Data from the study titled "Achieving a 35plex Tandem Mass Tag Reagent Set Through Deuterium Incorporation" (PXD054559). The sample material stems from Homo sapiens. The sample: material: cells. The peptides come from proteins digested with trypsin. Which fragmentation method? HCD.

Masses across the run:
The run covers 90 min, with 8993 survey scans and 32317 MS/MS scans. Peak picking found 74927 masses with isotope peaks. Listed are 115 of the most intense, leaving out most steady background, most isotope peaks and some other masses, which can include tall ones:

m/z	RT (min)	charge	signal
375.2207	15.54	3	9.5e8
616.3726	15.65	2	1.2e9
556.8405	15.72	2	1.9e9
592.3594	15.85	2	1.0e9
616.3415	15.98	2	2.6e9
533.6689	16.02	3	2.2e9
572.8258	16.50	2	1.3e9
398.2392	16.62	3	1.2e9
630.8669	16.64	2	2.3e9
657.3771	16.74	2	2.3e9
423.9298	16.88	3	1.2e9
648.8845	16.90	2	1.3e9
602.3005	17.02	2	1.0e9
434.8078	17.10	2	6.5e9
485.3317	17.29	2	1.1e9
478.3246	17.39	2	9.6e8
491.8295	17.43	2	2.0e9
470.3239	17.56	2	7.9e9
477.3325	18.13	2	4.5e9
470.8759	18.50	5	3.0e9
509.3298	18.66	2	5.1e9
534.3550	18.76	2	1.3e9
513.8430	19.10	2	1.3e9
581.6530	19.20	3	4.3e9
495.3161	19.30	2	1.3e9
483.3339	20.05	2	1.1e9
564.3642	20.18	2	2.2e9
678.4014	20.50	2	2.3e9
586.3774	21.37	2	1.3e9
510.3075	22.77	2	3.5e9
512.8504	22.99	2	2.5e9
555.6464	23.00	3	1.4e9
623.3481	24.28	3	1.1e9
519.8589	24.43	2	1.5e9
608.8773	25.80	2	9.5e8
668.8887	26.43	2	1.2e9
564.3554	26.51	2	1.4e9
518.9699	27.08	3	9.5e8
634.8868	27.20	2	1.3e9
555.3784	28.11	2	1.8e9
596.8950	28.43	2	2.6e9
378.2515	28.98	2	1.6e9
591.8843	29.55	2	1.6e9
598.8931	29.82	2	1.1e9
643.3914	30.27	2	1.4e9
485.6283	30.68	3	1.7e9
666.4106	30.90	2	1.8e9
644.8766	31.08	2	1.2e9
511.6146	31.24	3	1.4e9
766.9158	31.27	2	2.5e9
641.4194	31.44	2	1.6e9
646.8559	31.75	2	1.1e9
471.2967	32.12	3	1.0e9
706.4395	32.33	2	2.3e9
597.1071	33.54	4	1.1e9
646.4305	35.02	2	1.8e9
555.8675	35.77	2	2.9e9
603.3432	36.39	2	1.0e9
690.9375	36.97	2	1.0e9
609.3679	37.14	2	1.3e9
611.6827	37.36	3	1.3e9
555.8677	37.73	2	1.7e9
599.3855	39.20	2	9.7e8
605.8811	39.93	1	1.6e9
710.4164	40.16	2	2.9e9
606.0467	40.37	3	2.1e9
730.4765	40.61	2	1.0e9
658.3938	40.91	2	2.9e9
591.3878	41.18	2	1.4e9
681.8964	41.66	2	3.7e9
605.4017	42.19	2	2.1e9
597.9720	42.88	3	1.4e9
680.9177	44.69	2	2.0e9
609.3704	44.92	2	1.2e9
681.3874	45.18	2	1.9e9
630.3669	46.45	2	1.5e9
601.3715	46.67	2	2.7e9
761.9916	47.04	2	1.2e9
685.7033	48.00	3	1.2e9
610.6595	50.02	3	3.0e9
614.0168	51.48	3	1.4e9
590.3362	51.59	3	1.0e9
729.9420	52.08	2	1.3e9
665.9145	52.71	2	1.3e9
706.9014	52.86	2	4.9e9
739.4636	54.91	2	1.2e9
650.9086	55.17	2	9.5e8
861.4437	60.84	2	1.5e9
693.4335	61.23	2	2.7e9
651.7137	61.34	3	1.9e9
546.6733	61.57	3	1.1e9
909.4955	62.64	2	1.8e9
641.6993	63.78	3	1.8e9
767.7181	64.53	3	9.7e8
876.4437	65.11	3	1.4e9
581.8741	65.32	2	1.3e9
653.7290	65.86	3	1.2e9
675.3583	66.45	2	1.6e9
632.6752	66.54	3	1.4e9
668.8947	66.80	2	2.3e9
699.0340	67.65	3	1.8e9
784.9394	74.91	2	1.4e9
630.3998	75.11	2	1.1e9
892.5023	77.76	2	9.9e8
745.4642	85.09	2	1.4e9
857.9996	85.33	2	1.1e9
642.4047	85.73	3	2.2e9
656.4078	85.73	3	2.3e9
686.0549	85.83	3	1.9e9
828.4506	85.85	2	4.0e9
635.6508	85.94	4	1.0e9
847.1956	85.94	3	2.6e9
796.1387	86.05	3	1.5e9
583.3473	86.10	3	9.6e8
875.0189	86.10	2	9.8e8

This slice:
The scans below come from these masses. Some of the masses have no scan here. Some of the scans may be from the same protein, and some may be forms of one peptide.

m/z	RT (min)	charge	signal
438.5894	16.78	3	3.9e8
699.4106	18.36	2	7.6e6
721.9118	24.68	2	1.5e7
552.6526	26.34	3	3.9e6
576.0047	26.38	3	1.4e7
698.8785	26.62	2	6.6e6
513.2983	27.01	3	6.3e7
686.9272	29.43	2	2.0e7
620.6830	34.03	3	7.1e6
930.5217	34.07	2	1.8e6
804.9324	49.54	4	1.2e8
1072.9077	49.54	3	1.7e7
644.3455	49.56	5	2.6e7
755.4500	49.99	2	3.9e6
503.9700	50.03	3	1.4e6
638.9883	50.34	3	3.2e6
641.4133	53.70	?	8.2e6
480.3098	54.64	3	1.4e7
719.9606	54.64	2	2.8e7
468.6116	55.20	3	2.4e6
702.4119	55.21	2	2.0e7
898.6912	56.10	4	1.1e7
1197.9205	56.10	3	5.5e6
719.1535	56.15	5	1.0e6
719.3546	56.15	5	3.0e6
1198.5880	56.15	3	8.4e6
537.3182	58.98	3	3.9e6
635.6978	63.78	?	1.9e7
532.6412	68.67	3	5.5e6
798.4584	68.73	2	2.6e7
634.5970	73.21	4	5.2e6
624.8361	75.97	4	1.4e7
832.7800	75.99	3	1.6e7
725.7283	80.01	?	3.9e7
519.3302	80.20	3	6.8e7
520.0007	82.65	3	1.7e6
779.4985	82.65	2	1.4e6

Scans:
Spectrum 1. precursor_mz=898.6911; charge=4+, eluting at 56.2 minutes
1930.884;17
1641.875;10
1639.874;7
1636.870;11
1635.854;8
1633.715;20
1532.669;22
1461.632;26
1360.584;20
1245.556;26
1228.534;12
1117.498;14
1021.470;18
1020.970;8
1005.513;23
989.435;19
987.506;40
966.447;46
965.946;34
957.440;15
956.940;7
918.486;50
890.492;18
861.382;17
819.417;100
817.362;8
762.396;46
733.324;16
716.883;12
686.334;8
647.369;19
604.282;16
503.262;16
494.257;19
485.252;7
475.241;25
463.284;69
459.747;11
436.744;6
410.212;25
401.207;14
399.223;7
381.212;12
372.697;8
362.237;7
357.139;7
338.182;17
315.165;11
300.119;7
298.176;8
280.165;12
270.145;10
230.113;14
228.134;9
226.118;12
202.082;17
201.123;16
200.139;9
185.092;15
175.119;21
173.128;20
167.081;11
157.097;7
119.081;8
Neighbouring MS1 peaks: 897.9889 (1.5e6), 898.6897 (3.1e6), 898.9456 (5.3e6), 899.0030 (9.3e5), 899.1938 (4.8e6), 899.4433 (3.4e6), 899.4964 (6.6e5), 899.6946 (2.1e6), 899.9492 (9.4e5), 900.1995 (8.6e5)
Candidate peptides:
1) [TMTpro]-GTPSDGVSLSNLTQPSLTATDQQQQEEHYR | 99%
Peaks accounted for: 157.097 internal GV | 167.081 internal PS-H2O | 173.128 internal SL-CO | 175.119 y1 | 185.092 internal PS | 200.139 internal NL-CO | 201.123 internal SL | 202.082 internal SN | 226.118 internal QP | 228.134 internal NL | 230.113 internal TQ | 280.165 internal PSL-H2O | 298.176 internal PSL | 300.119 internal PSD | 315.165 internal LSN | 338.182 y2 | 357.139 internal PSDG | 362.237 b1 | 399.223 internal PSLT | 463.284 b2 | 475.241 y3 | 604.282 y4 | 647.369 b4 | 733.324 y5 | 762.396 b5 | 817.362 y13++ | 819.417 b6 | 861.382 y6 | 890.492 a7 | 918.486 b7 | 956.940 y16-H2O++ | 957.440 y16-NH3++ | 965.946 y16++ | 966.447 y16++ isotope | 987.506 b8-H2O | 989.435 y7 | 1005.513 b8 | 1020.970 y17-H2O++ | 1021.470 y17-NH3++ | 1117.498 y8 | 1228.534 y9-NH3 | 1245.556 y9 | 1360.584 y10 | 1461.632 y11 | 1532.669 y12 | 1633.715 y13 | 1930.884 y16

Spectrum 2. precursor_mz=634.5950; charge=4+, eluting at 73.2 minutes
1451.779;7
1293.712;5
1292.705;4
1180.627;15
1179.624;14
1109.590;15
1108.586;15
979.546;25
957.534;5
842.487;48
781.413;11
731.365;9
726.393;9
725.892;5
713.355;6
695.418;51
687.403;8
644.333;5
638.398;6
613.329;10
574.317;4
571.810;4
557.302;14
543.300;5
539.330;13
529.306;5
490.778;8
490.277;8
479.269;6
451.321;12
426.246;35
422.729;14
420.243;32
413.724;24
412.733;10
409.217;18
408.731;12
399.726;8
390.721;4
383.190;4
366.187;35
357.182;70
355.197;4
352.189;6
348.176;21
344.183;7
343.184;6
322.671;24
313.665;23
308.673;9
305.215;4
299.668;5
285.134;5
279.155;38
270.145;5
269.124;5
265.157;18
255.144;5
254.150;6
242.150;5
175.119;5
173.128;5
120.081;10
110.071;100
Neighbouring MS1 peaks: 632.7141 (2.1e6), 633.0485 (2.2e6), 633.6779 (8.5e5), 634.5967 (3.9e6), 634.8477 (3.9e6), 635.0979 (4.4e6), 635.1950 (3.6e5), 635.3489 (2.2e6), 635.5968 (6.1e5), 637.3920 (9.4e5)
Candidate peptides:
1) [TMTpro]-DHSSLLQGTLAEHFGVLPGPR | 99%
Peaks accounted for: 110.071 Imm-H | 120.081 Imm-F | 175.119 y1 | 242.150 internal LQ | 255.144 y2-NH3 | 270.145 b2-H2O++ | 279.155 b2++ | 285.134 internal HF | 305.215 tag ion | 313.665 b3-H2O++ | 322.671 b3++ | 357.182 b4-H2O++ | 366.187 b4++ | 409.217 y4-NH3 | 413.724 b5-H2O++ | 420.243 b1 | 422.729 b5++ | 426.246 y4 | 479.269 b6++ | 490.277 y9++ | 490.778 y9++ isotope | 529.306 a2 | 539.330 y5 | 543.300 b7++ | 557.302 b2 | 571.810 b8++ | 613.329 b9-H2O++ | 638.398 y6 | 644.333 b3 | 695.418 y7 | 713.355 b4-H2O | 725.892 y14++ | 726.393 y14++ isotope | 731.365 b4 | 781.413 y15-NH3++ | 842.487 y8 | 957.534 b6 | 979.546 y9 | 1108.586 y10 | 1109.590 y10 isotope | 1179.624 y11 | 1180.627 y11 isotope | 1292.705 y12 | 1293.712 y12 isotope

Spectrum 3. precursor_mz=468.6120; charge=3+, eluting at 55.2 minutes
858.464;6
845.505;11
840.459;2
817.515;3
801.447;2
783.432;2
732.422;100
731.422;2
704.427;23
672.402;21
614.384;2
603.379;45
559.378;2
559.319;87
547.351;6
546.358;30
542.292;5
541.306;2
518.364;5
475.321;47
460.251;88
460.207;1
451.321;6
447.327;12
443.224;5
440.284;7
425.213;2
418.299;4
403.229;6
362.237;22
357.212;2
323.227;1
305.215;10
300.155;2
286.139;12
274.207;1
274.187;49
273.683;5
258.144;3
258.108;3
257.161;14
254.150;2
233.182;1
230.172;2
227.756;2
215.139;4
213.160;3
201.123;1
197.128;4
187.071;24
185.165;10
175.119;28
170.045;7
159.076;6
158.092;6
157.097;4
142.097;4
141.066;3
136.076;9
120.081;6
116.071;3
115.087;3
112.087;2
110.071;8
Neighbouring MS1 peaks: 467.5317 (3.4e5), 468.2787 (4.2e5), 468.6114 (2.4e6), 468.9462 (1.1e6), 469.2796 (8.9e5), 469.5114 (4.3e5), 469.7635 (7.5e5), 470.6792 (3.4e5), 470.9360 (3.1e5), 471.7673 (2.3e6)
Candidate peptides:
1) [TMTpro]-GLAGEIVGEVR | 99%
Peaks accounted for: 112.087 Imm-R-NH3 | 157.097 internal VG | 158.092 y1-NH3 | 159.076 internal GE-CO | 175.119 y1 | 185.165 internal IV-CO | 187.071 internal GE | 213.160 internal IV | 257.161 y2-NH3 | 258.108 internal AGE | 274.187 y2 | 286.139 internal VGE | 300.155 internal GEI | 305.215 tag ion | 362.237 b1 | 403.229 y3 | 443.224 y4-NH3 | 447.327 a2 | 460.251 y4 | 475.321 b2 | 518.364 a3 | 541.306 y5-H2O | 542.292 y5-NH3 | 546.358 b3 | 559.319 y5 | 603.379 b4 | 672.402 y6 | 704.427 a5 | 732.422 b5 | 783.432 y7-H2O | 801.447 y7 | 817.515 a6 | 840.459 y8-H2O | 845.505 b6 | 858.464 y8

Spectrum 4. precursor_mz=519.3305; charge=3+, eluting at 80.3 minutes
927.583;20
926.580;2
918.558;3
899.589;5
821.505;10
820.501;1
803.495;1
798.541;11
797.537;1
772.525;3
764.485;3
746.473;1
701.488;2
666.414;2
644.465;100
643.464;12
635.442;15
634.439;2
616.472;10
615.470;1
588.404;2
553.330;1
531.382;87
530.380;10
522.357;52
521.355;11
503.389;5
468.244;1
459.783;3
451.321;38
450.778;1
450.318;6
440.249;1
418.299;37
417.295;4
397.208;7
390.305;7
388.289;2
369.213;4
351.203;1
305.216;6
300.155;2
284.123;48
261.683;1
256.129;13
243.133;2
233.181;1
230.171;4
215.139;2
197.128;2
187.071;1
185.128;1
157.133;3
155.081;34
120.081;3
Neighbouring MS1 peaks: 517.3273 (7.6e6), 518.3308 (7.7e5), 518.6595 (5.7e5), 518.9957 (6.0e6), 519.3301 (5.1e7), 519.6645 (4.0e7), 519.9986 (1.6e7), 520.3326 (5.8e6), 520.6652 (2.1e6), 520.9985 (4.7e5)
Candidate peptides: unidentified

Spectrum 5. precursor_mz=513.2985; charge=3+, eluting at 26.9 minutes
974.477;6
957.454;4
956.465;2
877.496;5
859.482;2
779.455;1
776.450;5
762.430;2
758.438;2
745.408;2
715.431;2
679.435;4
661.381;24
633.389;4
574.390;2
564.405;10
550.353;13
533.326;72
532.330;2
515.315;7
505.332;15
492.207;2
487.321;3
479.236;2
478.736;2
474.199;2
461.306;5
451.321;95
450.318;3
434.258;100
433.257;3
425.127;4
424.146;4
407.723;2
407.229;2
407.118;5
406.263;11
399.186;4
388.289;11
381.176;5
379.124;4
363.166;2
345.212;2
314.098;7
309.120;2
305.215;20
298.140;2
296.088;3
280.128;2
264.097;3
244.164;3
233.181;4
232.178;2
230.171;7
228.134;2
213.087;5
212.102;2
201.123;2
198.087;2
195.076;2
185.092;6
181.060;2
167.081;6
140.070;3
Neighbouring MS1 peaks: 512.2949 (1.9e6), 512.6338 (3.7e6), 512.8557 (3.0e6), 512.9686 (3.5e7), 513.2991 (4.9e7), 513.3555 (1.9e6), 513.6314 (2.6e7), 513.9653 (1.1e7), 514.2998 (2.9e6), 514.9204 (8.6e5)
Candidate peptides:
1) [TMTpro]-EVQTN[Ammonia-loss]DLK[TMTpro] | 90%
Peaks accounted for: 228.134 internal VQ | 296.088 internal TN[Ammonia-loss]D-H2O | 305.215 tag ion | 314.098 internal TN[Ammonia-loss]D | 406.263 a1 | 434.258 b1 | 451.321 y1 | 505.332 a2 | 515.315 b2-H2O | 533.326 b2 | 564.405 y2 | 633.389 a3 | 661.381 b3 | 679.435 y3 | 745.408 b4-NH3 | 758.438 y4-H2O | 762.430 b4 | 776.450 y4 | 859.482 y5-H2O | 877.496 y5 | 956.465 b6-H2O | 957.454 b6-NH3 | 974.477 b6

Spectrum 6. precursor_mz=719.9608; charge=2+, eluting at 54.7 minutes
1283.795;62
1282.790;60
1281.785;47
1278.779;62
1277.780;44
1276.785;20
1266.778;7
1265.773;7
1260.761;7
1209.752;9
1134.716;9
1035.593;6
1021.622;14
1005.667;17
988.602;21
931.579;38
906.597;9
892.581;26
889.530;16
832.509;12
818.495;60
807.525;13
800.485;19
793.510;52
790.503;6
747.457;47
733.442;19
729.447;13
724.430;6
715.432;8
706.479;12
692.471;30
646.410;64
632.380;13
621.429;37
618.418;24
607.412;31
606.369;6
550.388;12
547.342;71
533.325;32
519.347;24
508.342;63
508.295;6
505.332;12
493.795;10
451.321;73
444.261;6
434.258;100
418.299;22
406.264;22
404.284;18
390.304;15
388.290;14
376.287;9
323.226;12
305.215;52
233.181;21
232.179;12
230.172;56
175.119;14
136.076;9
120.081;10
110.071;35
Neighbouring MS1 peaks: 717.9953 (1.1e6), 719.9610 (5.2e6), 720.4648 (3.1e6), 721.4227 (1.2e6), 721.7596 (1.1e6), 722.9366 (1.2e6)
Candidate peptides:
1) [TMTpro]-EIVTALGK[TMTpro] | 99%
Peaks accounted for: 305.215 tag ion | 406.264 a1 | 434.258 b1 | 451.321 y1 | 508.342 y2 | 519.347 a2 | 547.342 b2 | 618.418 a3 | 621.429 y3 | 646.410 b3 | 729.447 b4-H2O | 747.457 b4 | 790.503 a5 | 793.510 y5 | 800.485 b5-H2O | 818.495 b5 | 892.581 y6 | 931.579 b6 | 988.602 b7 | 1005.667 y7

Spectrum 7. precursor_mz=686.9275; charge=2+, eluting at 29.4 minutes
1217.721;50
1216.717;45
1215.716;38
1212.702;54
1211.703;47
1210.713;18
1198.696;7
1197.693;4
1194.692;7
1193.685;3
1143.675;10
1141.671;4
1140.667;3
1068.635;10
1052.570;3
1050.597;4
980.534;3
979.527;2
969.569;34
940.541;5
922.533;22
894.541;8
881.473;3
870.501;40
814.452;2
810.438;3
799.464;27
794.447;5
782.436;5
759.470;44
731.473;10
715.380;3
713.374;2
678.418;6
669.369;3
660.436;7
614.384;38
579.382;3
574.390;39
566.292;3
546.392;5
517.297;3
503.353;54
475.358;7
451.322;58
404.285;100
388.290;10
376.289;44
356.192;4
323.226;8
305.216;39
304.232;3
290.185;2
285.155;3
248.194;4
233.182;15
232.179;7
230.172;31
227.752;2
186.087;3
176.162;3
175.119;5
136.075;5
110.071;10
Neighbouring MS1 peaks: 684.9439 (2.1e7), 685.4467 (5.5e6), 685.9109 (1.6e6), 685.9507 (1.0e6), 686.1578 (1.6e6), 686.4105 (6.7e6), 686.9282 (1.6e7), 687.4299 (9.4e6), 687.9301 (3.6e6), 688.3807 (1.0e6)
Candidate peptides:
1) [TMTpro]-VVANAYK[TMTpro] | 85%
Peaks accounted for: 136.075 Imm-Y | 186.087 internal AN | 285.155 internal VAN | 305.216 tag ion | 356.192 internal VANA | 376.289 a1 | 404.285 b1 | 451.322 y1 | 475.358 a2 | 503.353 b2 | 546.392 a3 | 574.390 b3 | 614.384 y2 | 678.418 precursor-NH3++ | 731.473 a5 | 759.470 b5 | 782.436 y4-NH3 | 799.464 y4 | 870.501 y5 | 894.541 a6 | 922.533 b6 | 969.569 y6

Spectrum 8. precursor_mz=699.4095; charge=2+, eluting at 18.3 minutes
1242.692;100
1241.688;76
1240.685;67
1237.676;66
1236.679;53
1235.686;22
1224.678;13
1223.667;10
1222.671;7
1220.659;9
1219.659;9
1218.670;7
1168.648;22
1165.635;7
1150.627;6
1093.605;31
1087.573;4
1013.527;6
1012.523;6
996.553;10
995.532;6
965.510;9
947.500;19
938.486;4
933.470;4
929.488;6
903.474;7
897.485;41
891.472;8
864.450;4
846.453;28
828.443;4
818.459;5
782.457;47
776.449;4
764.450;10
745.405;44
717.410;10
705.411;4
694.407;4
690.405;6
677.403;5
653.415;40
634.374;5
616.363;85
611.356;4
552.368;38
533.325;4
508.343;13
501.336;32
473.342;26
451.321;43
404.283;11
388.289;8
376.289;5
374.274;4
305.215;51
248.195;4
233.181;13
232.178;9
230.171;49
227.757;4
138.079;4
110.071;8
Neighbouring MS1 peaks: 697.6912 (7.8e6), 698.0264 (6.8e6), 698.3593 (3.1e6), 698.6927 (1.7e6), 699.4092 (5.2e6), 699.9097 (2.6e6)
Candidate peptides:
1) [TMTpro]-PVDETTK[TMTpro] | 99%
Peaks accounted for: 305.215 tag ion | 374.274 a1 | 451.321 y1 | 473.342 a2 | 501.336 b2 | 552.368 y2 | 616.363 b3 | 653.415 y3 | 690.405 precursor-H2O++ | 717.410 a4 | 745.405 b4 | 764.450 y4-H2O | 782.457 y4 | 818.459 a5 | 828.443 b5-H2O | 846.453 b5 | 897.485 y5 | 929.488 b6-H2O | 947.500 b6 | 996.553 y6

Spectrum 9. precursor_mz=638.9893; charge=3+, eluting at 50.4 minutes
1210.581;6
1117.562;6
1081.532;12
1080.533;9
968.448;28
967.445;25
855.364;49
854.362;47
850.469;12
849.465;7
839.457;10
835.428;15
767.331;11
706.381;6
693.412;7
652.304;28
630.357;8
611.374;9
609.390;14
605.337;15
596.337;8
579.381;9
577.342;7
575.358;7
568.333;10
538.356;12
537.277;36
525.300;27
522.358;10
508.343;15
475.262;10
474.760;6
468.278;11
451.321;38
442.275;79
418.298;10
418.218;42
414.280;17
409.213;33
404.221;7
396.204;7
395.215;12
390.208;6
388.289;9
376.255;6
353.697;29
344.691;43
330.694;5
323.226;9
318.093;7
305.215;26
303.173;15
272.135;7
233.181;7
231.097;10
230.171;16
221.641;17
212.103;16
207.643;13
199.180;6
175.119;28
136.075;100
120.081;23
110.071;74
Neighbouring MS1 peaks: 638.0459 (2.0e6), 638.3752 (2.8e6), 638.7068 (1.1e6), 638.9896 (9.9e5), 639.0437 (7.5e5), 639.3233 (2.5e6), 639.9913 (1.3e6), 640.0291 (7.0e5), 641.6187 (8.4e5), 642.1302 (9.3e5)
Candidate peptides:
1) [TMTpro]-HYTELLSDDFTNR | 99%
Peaks accounted for: 110.071 Imm-H | 120.081 Imm-F | 136.075 Imm-Y | 175.119 y1 | 221.641 b1++ | 231.097 internal TE | 272.135 y2-NH3 | 303.173 b2++ | 305.215 tag ion | 318.093 internal SDD | 344.691 b3-H2O++ | 353.697 b3++ | 390.208 y3 | 409.213 b4-H2O++ | 414.280 a1 | 418.218 b4++ | 442.275 b1 | 474.760 b5++ | 537.277 y4 | 577.342 a2 | 605.337 b2 | 652.304 y5 | 706.381 b3 | 767.331 y6 | 835.428 b4 | 854.362 y7 | 855.364 y7 isotope | 967.445 y8 | 968.448 y8 isotope | 1080.533 y9

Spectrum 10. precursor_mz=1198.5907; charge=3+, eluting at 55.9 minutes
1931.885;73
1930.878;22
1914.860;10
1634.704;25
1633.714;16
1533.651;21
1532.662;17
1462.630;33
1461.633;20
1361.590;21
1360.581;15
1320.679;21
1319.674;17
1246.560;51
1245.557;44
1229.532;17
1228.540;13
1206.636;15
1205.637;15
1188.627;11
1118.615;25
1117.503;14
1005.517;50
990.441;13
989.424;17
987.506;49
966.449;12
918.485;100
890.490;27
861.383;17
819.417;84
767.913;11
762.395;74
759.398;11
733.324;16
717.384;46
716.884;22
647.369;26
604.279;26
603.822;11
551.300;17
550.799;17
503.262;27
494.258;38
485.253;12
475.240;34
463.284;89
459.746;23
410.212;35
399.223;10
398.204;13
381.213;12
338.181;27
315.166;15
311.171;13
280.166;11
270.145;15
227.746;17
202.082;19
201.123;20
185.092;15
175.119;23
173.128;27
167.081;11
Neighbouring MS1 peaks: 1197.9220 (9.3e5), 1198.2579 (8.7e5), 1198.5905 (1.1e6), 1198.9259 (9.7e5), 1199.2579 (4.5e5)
Candidate peptides:
1) [TMTpro]-GTPSDGVSLSNLTQPSLTATDQQQQEEHYR at M+2 | 98%
Peaks accounted for: 167.081 internal PS-H2O | 173.128 internal SL-CO | 175.119 y1 | 185.092 internal PS | 201.123 internal SL | 202.082 internal SN | 315.166 internal LSN | 338.181 y2 | 399.223 internal PSLT | 463.284 b2 | 475.240 y3 | 604.279 y4 | 647.369 b4 | 733.324 y5 | 762.395 b5 | 819.417 b6 | 861.383 y6 | 890.490 a7 | 918.485 b7 | 987.506 b8-H2O | 1005.517 b8 | 1117.503 y8 | 1205.637 b10 | 1206.636 b10 isotope | 1228.540 y9-NH3 | 1229.532 y9-NH3 isotope | 1245.557 y9 | 1246.560 y9 isotope | 1319.674 b11 | 1320.679 b11 isotope | 1360.581 y10 | 1361.590 y10 isotope | 1461.633 y11 | 1462.630 y11 isotope | 1532.662 y12 | 1633.714 y13 | 1930.878 y16 | 1931.885 y16 isotope

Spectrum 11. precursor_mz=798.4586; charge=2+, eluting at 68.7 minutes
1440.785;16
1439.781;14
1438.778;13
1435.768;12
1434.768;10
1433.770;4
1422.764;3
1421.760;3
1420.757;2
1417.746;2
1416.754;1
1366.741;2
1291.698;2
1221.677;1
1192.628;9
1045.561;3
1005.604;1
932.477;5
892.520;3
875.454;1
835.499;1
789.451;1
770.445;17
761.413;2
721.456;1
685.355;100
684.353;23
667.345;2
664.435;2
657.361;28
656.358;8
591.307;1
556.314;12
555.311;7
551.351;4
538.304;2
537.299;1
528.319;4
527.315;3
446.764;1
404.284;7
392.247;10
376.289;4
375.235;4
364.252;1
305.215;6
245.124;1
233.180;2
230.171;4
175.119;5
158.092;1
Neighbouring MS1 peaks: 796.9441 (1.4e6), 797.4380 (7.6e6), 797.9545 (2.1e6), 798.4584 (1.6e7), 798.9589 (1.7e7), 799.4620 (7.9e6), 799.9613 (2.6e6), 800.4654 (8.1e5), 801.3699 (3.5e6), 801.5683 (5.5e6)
Candidate peptides:
1) [TMTpro]-VFLGNGISELSR | 99%
Peaks accounted for: 158.092 y1-NH3 | 175.119 y1 | 245.124 y2-NH3 | 305.215 tag ion | 375.235 y3 | 376.289 a1 | 404.284 b1 | 551.351 b2 | 591.307 y5 | 664.435 b3 | 721.456 b4 | 761.413 y7 | 789.451 precursor-H2O++ | 835.499 b5 | 875.454 y8 | 892.520 b6 | 932.477 y9 | 1005.604 b7 | 1045.561 y10 | 1192.628 y11 | 1221.677 b9

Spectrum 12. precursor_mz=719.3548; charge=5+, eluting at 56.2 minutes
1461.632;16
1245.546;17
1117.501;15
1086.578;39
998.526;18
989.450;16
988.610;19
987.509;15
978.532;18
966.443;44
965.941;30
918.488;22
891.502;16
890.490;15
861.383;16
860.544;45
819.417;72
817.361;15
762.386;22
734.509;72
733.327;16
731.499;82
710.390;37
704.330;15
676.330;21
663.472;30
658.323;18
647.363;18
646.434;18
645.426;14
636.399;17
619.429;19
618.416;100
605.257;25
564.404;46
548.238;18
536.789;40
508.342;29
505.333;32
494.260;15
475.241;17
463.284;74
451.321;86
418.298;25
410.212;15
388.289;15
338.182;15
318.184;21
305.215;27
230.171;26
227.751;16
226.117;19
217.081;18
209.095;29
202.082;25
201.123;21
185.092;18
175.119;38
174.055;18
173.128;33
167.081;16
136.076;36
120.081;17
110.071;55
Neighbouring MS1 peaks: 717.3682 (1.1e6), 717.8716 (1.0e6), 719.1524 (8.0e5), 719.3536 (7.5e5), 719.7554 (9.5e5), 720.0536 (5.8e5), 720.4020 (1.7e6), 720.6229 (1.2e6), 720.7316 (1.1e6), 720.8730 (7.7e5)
Candidate peptides:
1) [TMTpro]-GTPSDGVSLSNLTQPSLTATDQQQQEEHYR at M+1 | 70%
2) [TMTpro]-GTPSDGVSLSN[Deamidated]LTQPSLTATDQQQQEEHYR | 20%
3) [TMTpro]-GTPSDGVSLSNLTQ[Deamidated]PSLTATDQQQQEEHYR | 5%
The 1 Da shift has two readings: isotope or deamidation.
Peaks accounted for, assuming the first: 110.071 Imm-H | 136.076 Imm-Y | 175.119 y1 | 305.215 tag ion | 338.182 y2 | 463.284 b2 | 475.241 y3 | 647.363 b4 | 733.327 y5 | 762.386 b5 | 817.361 y13++ | 819.417 b6 | 861.383 y6 | 890.490 a7 | 918.488 b7 | 965.941 y16++ | 966.443 y16++ isotope | 987.509 b8-H2O | 989.450 y7 | 1117.501 y8 | 1245.546 y9 | 1461.632 y11

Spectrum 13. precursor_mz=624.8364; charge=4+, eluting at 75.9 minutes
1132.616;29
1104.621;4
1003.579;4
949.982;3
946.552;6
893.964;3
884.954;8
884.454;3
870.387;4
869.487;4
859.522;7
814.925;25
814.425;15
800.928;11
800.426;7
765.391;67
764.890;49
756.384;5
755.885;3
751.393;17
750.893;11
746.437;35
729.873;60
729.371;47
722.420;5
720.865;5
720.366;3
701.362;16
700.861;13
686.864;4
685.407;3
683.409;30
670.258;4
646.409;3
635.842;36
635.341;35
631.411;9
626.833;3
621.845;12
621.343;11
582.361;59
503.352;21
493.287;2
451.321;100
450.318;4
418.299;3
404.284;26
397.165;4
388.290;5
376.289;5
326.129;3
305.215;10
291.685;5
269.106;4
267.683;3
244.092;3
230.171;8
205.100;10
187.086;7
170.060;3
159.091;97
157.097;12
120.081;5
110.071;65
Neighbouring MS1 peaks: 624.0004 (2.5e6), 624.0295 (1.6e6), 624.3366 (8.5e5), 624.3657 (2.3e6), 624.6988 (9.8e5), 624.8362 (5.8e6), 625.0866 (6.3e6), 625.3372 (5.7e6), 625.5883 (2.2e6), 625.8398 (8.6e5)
Candidate peptides:
1) [TMTpro]-VVQDLSGEHMGAVWTMK[TMTpro] | 99%
Peaks accounted for: 110.071 Imm-H | 159.091 Imm-W | 244.092 internal QD | 269.106 internal HM | 291.685 y2++ | 305.215 tag ion | 326.129 internal HMG | 376.289 a1 | 397.165 internal HMGA | 404.284 b1 | 451.321 y1 | 503.352 b2 | 582.361 y2 | 626.833 b9-NH3++ | 631.411 b3 | 635.341 b9++ | 635.842 b9++ isotope | 683.409 y3 | 700.861 b10++ | 701.362 b10++ isotope | 720.366 b11-H2O++ | 720.865 b11-NH3++ | 729.371 b11++ | 729.873 b11++ isotope | 746.437 b4 | 755.885 b12-H2O++ | 756.384 b12-NH3++ | 764.890 b12++ | 765.391 b12++ isotope | 814.425 b13++ | 814.925 b13++ isotope | 859.522 b5 | 869.487 y4 | 946.552 b6 | 1003.579 b7 | 1104.621 a8 | 1132.616 b8

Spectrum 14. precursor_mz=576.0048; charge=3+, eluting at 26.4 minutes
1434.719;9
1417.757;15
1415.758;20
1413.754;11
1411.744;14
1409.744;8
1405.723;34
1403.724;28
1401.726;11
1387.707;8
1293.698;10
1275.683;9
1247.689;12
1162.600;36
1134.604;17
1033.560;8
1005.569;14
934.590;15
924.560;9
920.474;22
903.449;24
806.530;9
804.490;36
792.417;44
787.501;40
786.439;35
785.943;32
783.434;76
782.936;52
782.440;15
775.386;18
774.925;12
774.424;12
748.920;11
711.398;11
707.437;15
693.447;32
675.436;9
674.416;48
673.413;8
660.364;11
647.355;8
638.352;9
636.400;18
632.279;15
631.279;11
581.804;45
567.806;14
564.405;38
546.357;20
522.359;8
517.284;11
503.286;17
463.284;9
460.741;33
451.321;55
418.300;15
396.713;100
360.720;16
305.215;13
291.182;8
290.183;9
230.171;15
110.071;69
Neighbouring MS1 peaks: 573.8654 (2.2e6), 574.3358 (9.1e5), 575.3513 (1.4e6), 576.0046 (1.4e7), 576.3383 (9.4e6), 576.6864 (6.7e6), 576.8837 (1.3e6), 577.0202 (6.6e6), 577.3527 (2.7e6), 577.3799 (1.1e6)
Candidate peptides:
1) [TMTpro]-RSEDQIELK[TMTpro] | 99%
Peaks accounted for: 305.215 tag ion | 396.713 b4++ | 451.321 y1 | 460.741 b5++ | 517.284 b6++ | 564.405 y2 | 581.804 b7++ | 638.352 b8++ | 660.364 b3-NH3 | 675.436 y3-H2O | 693.447 y3 | 775.386 b4-NH3 | 792.417 b4 | 806.530 y4 | 903.449 b5-NH3 | 920.474 b5 | 934.590 y5 | 1005.569 a6 | 1033.560 b6 | 1134.604 a7 | 1162.600 b7 | 1247.689 y8-H2O | 1275.683 b8

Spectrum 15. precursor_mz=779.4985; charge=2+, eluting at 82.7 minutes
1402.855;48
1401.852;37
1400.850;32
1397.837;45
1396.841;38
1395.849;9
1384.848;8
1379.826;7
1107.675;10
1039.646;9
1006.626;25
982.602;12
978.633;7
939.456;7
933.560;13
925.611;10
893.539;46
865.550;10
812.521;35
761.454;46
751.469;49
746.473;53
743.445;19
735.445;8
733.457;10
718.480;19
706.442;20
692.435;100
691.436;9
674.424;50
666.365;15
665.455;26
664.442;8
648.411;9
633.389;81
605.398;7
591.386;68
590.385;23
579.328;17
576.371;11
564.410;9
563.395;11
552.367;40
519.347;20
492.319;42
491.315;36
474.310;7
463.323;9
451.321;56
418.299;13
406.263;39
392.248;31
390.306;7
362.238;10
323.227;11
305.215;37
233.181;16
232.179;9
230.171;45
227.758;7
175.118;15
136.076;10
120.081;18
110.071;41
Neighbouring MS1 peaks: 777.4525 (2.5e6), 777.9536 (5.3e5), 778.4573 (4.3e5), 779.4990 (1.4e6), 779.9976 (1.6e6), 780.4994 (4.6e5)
Candidate peptides:
1) [TMTpro]-TLNIFLTK[TMTpro] | 99%
Peaks accounted for: 120.081 Imm-F | 305.215 tag ion | 406.263 b1 | 451.321 y1 | 519.347 b2 | 552.367 y2 | 605.398 a3 | 633.389 b3 | 665.455 y3 | 718.480 a4 | 746.473 b4 | 812.521 y4 | 865.550 a5 | 893.539 b5 | 925.611 y5 | 978.633 a6 | 1006.626 b6 | 1039.646 y6 | 1107.675 b7

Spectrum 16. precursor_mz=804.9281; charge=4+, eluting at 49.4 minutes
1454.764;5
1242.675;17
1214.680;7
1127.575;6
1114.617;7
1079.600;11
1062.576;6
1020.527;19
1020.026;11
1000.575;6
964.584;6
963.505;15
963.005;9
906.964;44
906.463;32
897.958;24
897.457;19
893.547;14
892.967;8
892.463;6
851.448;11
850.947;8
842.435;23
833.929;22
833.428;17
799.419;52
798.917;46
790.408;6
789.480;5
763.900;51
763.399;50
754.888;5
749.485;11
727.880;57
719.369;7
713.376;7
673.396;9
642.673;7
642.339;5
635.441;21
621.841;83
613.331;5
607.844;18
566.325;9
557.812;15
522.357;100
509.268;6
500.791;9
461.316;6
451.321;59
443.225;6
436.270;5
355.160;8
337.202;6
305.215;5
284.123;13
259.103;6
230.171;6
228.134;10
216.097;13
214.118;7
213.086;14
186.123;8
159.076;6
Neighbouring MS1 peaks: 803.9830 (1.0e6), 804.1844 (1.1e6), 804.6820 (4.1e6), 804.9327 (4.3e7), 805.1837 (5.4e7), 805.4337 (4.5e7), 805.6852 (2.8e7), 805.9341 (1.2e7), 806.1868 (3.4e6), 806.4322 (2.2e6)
Candidate peptides:
1) [TMTpro]-RPDVVENQPDAASQLNVDASGNLAK[TMTpro] | 90%
Peaks accounted for: 159.076 internal AS | 186.123 internal NV-CO | 213.086 internal PD | 214.118 internal NV | 216.097 internal SQ | 228.134 internal LN | 259.103 internal SGN | 284.123 internal PDA | 305.215 tag ion | 337.202 b3++ | 355.160 internal PDAA | 436.270 b5++ | 443.225 internal SQLN | 451.321 y1 | 461.316 b1 | 500.791 b6++ | 522.357 y2 | 557.812 b7++ | 613.331 b8-NH3++ | 621.841 b8++ | 635.441 y3 | 673.396 b3 | 719.369 b10-NH3++ | 727.880 b10++ | 749.485 y4 | 754.888 b11-NH3++ | 763.399 b11++ | 763.900 b11++ isotope | 789.480 y5-NH3 | 790.408 b12-NH3++ | 798.917 b12++ | 799.419 b12++ isotope | 833.428 b13-H2O++ | 833.929 b13-NH3++ | 842.435 b13++ | 897.457 b14-H2O++ | 897.958 b14-NH3++ | 906.463 b14++ | 906.964 b14++ isotope | 963.005 b15++ | 963.505 b15++ isotope | 964.584 y7 | 1000.575 b6 | 1020.026 b16++ | 1020.527 b16++ isotope | 1062.576 y8-NH3 | 1079.600 y8 | 1114.617 b7 | 1214.680 a8 | 1242.675 b8 | 1454.764 b10

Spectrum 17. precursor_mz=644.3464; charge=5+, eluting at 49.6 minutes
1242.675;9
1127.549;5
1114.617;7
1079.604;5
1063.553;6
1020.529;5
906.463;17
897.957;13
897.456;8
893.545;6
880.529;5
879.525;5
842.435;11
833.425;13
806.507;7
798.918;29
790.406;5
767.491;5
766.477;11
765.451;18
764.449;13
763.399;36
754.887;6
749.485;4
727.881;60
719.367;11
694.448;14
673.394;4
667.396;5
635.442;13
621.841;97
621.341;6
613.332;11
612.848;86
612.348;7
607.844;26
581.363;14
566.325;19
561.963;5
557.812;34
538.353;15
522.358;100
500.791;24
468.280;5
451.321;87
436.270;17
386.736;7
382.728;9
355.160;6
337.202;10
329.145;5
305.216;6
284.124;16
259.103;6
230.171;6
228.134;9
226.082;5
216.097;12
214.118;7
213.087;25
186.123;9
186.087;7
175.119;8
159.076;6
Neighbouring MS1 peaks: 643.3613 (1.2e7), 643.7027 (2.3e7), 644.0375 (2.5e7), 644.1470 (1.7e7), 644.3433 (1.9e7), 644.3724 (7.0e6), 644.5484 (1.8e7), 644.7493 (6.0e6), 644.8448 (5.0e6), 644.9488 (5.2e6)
Relative to scan 16, the neutral mass is about 1.01 Da heavier. The peaks in common include scan 16's b12++, b13++, b14++, y1, y2, y3, y4 and y8. Shifted by that mass, divided by the ion's charge: scan 16's b16++ to 1020.529.
Candidate peptides:
1) [TMTpro]-RPDVVENQPDAASQLN[Deamidated]VDASGNLAK[TMTpro] | 75%
2) [TMTpro]-RPDVVENQPDAASQLNVDASGNLAK[TMTpro] at M+1 | 15%
The 1 Da shift has two readings: isotope or deamidation.
Peaks accounted for, assuming the first: 159.076 internal AS | 213.087 internal PD | 216.097 internal SQ | 228.134 internal NL | 259.103 internal SGN | 284.124 internal PDA | 305.216 tag ion | 337.202 b3++ | 355.160 internal PDAA | 386.736 b4++ | 436.270 b5++ | 451.321 y1 | 500.791 b6++ | 522.358 y2 | 557.812 b7++ | 613.332 b8-NH3++ | 621.841 b8++ | 635.442 y3 | 673.394 b3 | 719.367 b10-NH3++ | 727.881 b10++ | 749.485 y4 | 754.887 b11-NH3++ | 763.399 b11++ | 790.406 b12-NH3++ | 798.918 b12++ | 806.507 y5 | 833.425 b13-H2O++ | 842.435 b13++ | 893.545 y6 | 897.456 b14-H2O++ | 897.957 b14-NH3++ | 906.463 b14++ | 1020.529 b16++ | 1079.604 y8 | 1114.617 b7 | 1242.675 b8

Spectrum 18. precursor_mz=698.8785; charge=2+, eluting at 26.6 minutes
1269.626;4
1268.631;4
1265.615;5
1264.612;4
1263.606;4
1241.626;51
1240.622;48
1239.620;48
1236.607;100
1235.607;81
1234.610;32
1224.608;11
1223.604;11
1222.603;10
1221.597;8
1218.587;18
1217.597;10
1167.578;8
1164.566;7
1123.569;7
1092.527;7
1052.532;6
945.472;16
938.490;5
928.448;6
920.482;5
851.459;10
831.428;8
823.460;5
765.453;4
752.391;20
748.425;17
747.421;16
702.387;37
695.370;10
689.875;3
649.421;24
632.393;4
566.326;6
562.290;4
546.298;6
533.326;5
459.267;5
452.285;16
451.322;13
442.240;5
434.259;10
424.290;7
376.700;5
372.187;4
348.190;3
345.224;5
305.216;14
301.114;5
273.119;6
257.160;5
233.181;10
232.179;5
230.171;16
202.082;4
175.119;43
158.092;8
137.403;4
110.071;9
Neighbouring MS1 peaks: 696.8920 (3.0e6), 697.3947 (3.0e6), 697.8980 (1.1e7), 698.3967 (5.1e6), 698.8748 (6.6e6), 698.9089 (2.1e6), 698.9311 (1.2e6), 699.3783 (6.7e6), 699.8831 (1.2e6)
Candidate peptides:
1) [TMTpro]-FNEGVSNAVR | 99%
Peaks accounted for: 158.092 y1-NH3 | 175.119 y1 | 257.160 y2-NH3 | 273.119 internal SNA | 301.114 internal NEG | 305.216 tag ion | 345.224 y3 | 372.187 internal VSNA | 424.290 a1 | 442.240 y4-NH3 | 452.285 b1 | 459.267 y4 | 546.298 y5 | 566.326 b2 | 689.875 precursor-H2O++ | 695.370 b3 | 702.387 y7 | 752.391 b4 | 823.460 a5 | 831.428 y8 | 851.459 b5 | 920.482 b6-H2O | 928.448 y9-NH3 | 938.490 b6 | 945.472 y9 | 1052.532 b7 | 1123.569 b8

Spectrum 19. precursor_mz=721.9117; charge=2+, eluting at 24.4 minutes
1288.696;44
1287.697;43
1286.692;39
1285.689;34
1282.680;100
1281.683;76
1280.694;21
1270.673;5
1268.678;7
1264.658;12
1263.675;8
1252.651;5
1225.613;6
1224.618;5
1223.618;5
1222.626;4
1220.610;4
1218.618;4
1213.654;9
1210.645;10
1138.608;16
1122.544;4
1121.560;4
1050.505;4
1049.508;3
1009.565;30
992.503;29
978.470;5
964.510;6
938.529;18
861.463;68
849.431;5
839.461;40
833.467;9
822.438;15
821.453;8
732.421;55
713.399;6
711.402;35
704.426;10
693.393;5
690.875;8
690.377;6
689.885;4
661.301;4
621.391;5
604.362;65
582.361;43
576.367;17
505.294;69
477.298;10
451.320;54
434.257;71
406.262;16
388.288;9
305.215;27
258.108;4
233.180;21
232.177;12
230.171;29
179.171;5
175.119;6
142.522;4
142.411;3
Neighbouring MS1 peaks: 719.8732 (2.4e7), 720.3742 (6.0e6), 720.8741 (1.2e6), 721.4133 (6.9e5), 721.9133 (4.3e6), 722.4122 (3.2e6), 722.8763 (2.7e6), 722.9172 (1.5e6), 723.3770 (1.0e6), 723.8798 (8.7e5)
Candidate peptides:
1) [TMTpro]-EAVQEMK[TMTpro] | 99%
Peaks accounted for: 258.108 internal QE | 305.215 tag ion | 406.262 a1 | 434.257 b1 | 451.320 y1 | 477.298 a2 | 505.294 b2 | 576.367 a3 | 582.361 y2 | 604.362 b3 | 693.393 y3-H2O | 704.426 a4 | 711.402 y3 | 713.399 precursor-NH3++ | 732.421 b4 | 821.453 y4-H2O | 822.438 y4-NH3 | 833.467 a5 | 839.461 y4 | 861.463 b5 | 938.529 y5 | 964.510 a6 | 992.503 b6 | 1009.565 y6

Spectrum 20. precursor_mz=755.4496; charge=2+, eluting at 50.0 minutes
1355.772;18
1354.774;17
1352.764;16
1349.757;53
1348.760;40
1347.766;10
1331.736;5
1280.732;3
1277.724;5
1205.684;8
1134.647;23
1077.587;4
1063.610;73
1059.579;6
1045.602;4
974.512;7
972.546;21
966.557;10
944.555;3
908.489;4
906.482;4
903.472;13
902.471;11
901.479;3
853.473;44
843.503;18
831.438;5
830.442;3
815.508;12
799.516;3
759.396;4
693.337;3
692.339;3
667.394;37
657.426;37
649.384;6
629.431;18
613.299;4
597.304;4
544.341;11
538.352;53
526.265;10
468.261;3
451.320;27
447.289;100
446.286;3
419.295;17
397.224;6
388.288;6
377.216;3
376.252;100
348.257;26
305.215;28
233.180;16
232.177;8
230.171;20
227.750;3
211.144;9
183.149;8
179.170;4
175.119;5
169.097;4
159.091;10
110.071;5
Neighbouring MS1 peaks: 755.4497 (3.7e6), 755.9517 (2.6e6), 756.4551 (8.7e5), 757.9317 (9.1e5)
Candidate peptides:
1) [TMTpro]-AAPLWESK[TMTpro] | 99%
Peaks accounted for: 159.091 Imm-W | 169.097 internal AP | 183.149 internal PL-CO | 211.144 internal PL | 305.215 tag ion | 348.257 a1 | 376.252 b1 | 397.224 internal PLW | 419.295 a2 | 447.289 b2 | 451.320 y1 | 468.261 internal APLW | 526.265 internal PLWE | 538.352 y2 | 544.341 b3 | 613.299 internal PLWES | 629.431 a4 | 649.384 y3-H2O | 657.426 b4 | 667.394 y3 | 815.508 a5 | 843.503 b5 | 853.473 y4 | 944.555 a6 | 966.557 y5 | 972.546 b6 | 1045.602 y6-H2O | 1059.579 b7 | 1063.610 y6 | 1134.647 y7

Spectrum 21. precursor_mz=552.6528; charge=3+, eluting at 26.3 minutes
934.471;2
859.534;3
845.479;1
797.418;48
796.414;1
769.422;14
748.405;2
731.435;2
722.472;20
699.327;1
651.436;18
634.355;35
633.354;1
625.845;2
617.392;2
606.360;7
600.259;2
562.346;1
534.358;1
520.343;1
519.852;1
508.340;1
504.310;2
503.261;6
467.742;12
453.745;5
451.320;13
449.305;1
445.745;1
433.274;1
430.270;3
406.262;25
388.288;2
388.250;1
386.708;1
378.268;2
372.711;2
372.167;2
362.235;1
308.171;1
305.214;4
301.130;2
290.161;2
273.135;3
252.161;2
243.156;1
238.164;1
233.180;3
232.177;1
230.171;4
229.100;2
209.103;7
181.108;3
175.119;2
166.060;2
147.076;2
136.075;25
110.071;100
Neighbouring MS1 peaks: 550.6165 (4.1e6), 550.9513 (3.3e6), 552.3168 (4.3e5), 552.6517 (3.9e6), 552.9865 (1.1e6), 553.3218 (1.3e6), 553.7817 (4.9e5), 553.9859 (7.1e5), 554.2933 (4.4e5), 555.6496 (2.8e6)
Candidate peptides:
1) [TMTpro]-TPMYHAVTK[TMTpro] | 99%
Peaks accounted for: 110.071 Imm-H | 136.075 Imm-Y | 181.108 internal HA-CO | 209.103 internal HA | 229.100 internal PM | 273.135 internal YH-CO | 301.130 internal YH | 305.214 tag ion | 308.171 internal HAV | 372.167 internal YHA | 378.268 a1 | 406.262 b1 | 430.270 y5++ | 451.320 y1 | 467.742 b5++ | 503.261 b6++ | 534.358 y2-H2O | 600.259 internal PMYHA | 606.360 a3 | 625.845 y8++ | 634.355 b3 | 651.436 y3 | 699.327 internal PMYHAV | 722.472 y4 | 769.422 a4 | 797.418 b4 | 859.534 y5 | 934.471 b5

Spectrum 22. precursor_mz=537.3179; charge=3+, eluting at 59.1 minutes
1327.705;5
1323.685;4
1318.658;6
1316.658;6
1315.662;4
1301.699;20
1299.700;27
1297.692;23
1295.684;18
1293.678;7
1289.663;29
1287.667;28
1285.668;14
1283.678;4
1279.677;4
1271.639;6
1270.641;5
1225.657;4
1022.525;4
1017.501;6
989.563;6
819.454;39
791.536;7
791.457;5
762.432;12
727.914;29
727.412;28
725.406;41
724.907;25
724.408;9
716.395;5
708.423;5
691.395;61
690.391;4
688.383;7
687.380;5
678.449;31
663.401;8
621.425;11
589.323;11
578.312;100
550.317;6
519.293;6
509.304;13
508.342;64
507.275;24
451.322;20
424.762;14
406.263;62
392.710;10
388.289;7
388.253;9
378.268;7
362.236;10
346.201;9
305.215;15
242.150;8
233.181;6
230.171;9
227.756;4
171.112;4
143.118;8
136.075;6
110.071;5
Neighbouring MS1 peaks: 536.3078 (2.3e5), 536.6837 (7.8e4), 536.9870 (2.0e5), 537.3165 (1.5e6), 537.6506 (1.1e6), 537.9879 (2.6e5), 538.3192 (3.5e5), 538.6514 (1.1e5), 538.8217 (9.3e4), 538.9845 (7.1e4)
Candidate peptides: unidentified

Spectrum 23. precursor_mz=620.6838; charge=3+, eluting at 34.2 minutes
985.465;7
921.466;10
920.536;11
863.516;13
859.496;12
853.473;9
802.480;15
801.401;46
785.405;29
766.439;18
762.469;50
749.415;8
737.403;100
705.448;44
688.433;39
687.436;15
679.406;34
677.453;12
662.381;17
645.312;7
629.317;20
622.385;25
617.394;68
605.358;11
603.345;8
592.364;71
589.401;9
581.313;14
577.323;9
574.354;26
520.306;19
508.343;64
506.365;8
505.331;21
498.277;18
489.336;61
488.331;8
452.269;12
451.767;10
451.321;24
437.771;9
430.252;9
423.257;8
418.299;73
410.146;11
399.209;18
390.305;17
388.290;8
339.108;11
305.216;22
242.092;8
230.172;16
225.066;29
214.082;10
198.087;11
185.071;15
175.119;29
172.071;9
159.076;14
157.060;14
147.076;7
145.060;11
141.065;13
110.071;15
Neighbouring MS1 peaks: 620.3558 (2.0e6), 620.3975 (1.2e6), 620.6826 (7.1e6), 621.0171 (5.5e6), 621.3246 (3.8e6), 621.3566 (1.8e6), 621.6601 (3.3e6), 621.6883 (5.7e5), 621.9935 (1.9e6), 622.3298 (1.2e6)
Candidate peptides:
1) [TMTpro]-LSSLGTGSSSGNGK[TMTpro] | 99%
Peaks accounted for: 305.216 tag ion | 390.305 a1 | 418.299 b1 | 451.321 y1 | 505.331 b2 | 508.343 y2 | 574.354 b3-H2O | 592.364 b3 | 605.358 y3-NH3 | 622.385 y3 | 662.381 y4-NH3 | 677.453 a4 | 679.406 y4 | 687.436 b4-H2O | 705.448 b4 | 749.415 y5-NH3 | 762.469 b5 | 766.439 y5 | 853.473 y6 | 863.516 b6 | 920.536 b7

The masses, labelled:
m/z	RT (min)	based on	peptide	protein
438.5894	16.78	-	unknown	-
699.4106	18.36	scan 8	[TMTpro]-PVDETTK[TMTpro]	WDR44
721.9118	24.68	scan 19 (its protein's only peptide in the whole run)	[TMTpro]-EAVQEMK[TMTpro]	STX10 (rests on one peptide)
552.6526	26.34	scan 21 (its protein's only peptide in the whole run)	[TMTpro]-TPMYHAVTK[TMTpro]	GSR (rests on one peptide)
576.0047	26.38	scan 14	[TMTpro]-RSEDQIELK[TMTpro]	RPRD2
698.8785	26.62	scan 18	[TMTpro]-FNEGVSNAVR	CHTF18
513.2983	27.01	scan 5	[TMTpro]-EVQTN[Ammonia-loss]DLK[TMTpro]	RPS3A
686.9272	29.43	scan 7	[TMTpro]-VVANAYK[TMTpro]	RPRD2
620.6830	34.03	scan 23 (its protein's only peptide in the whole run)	[TMTpro]-LSSLGTGSSSGNGK[TMTpro]	EAPP (rests on one peptide)
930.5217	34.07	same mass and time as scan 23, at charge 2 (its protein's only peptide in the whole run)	[TMTpro]-LSSLGTGSSSGNGK[TMTpro]	EAPP (rests on one peptide)
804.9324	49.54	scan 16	[TMTpro]-RPDVVENQPDAASQLNVDASGNLAK[TMTpro]	MAT2B
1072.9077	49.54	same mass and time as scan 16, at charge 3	[TMTpro]-RPDVVENQPDAASQLNVDASGNLAK[TMTpro]	MAT2B
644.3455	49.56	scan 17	[TMTpro]-RPDVVENQPDAASQLN[Deamidated]VDASGNLAK[TMTpro] (uncertain)	MAT2B
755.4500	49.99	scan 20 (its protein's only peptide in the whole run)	[TMTpro]-AAPLWESK[TMTpro]	PRKAG2 (rests on one peptide)
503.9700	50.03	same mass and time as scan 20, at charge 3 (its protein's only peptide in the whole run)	[TMTpro]-AAPLWESK[TMTpro]	PRKAG2 (rests on one peptide)
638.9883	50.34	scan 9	[TMTpro]-HYTELLSDDFTNR	CHTF18
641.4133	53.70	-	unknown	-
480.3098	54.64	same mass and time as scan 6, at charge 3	[TMTpro]-EIVTALGK[TMTpro]	NSUN6
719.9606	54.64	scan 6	[TMTpro]-EIVTALGK[TMTpro]	NSUN6
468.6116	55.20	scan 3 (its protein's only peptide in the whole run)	[TMTpro]-GLAGEIVGEVR	RMDN3 (rests on one peptide)
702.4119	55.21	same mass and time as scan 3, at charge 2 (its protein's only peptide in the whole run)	[TMTpro]-GLAGEIVGEVR	RMDN3 (rests on one peptide)
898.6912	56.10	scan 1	[TMTpro]-GTPSDGVSLSNLTQPSLTATDQQQQEEHYR	RPRD2
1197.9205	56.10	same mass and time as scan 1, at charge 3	[TMTpro]-GTPSDGVSLSNLTQPSLTATDQQQQEEHYR	RPRD2
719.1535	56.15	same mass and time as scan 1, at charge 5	[TMTpro]-GTPSDGVSLSNLTQPSLTATDQQQQEEHYR	RPRD2
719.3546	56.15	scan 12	[TMTpro]-GTPSDGVSLSNLTQPSLTATDQQQQEEHYR at M+1 (uncertain)	RPRD2
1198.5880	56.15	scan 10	[TMTpro]-GTPSDGVSLSNLTQPSLTATDQQQQEEHYR at M+2	RPRD2
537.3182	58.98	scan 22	unknown	-
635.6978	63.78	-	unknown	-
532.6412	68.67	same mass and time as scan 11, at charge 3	[TMTpro]-VFLGNGISELSR	NSUN6
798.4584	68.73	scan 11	[TMTpro]-VFLGNGISELSR	NSUN6
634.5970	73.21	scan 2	[TMTpro]-DHSSLLQGTLAEHFGVLPGPR	RPRD2
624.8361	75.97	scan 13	[TMTpro]-VVQDLSGEHMGAVWTMK[TMTpro]	WDR44
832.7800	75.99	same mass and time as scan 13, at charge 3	[TMTpro]-VVQDLSGEHMGAVWTMK[TMTpro]	WDR44
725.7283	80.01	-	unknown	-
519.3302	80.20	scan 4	unknown	-
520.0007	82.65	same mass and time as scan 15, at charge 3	[TMTpro]-TLNIFLTK[TMTpro]	NEK9
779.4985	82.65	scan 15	[TMTpro]-TLNIFLTK[TMTpro]	NEK9

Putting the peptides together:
- Scans 1, 2, 7, 10, 12 and 14: 4 peptides of Regulation of nuclear pre-mRNA domain-containing protein 2 (RPRD2, Q5VT52). These scans cover residues 202-210, 287-293, 1033-1062 and 1327-1347 of its 1461 residues.
- Scans 6 and 11: 2 peptides of tRNA (cytosine(72)-C(5))-methyltransferase NSUN6 (NSUN6, Q8TEA1). These scans cover residues 25-32 and 170-181 of its 469 residues.
- Scans 8 and 13: 2 peptides of WD repeat-containing protein 44 (WDR44, Q5JSH3). These scans cover residues 150-156 and 502-518 of its 913 residues.
- Scans 9 and 18: 2 peptides of Chromosome transmission fidelity protein 18 homolog (CHTF18, Q8WVB6). These scans cover residues 290-302 and 957-966 of its 975 residues.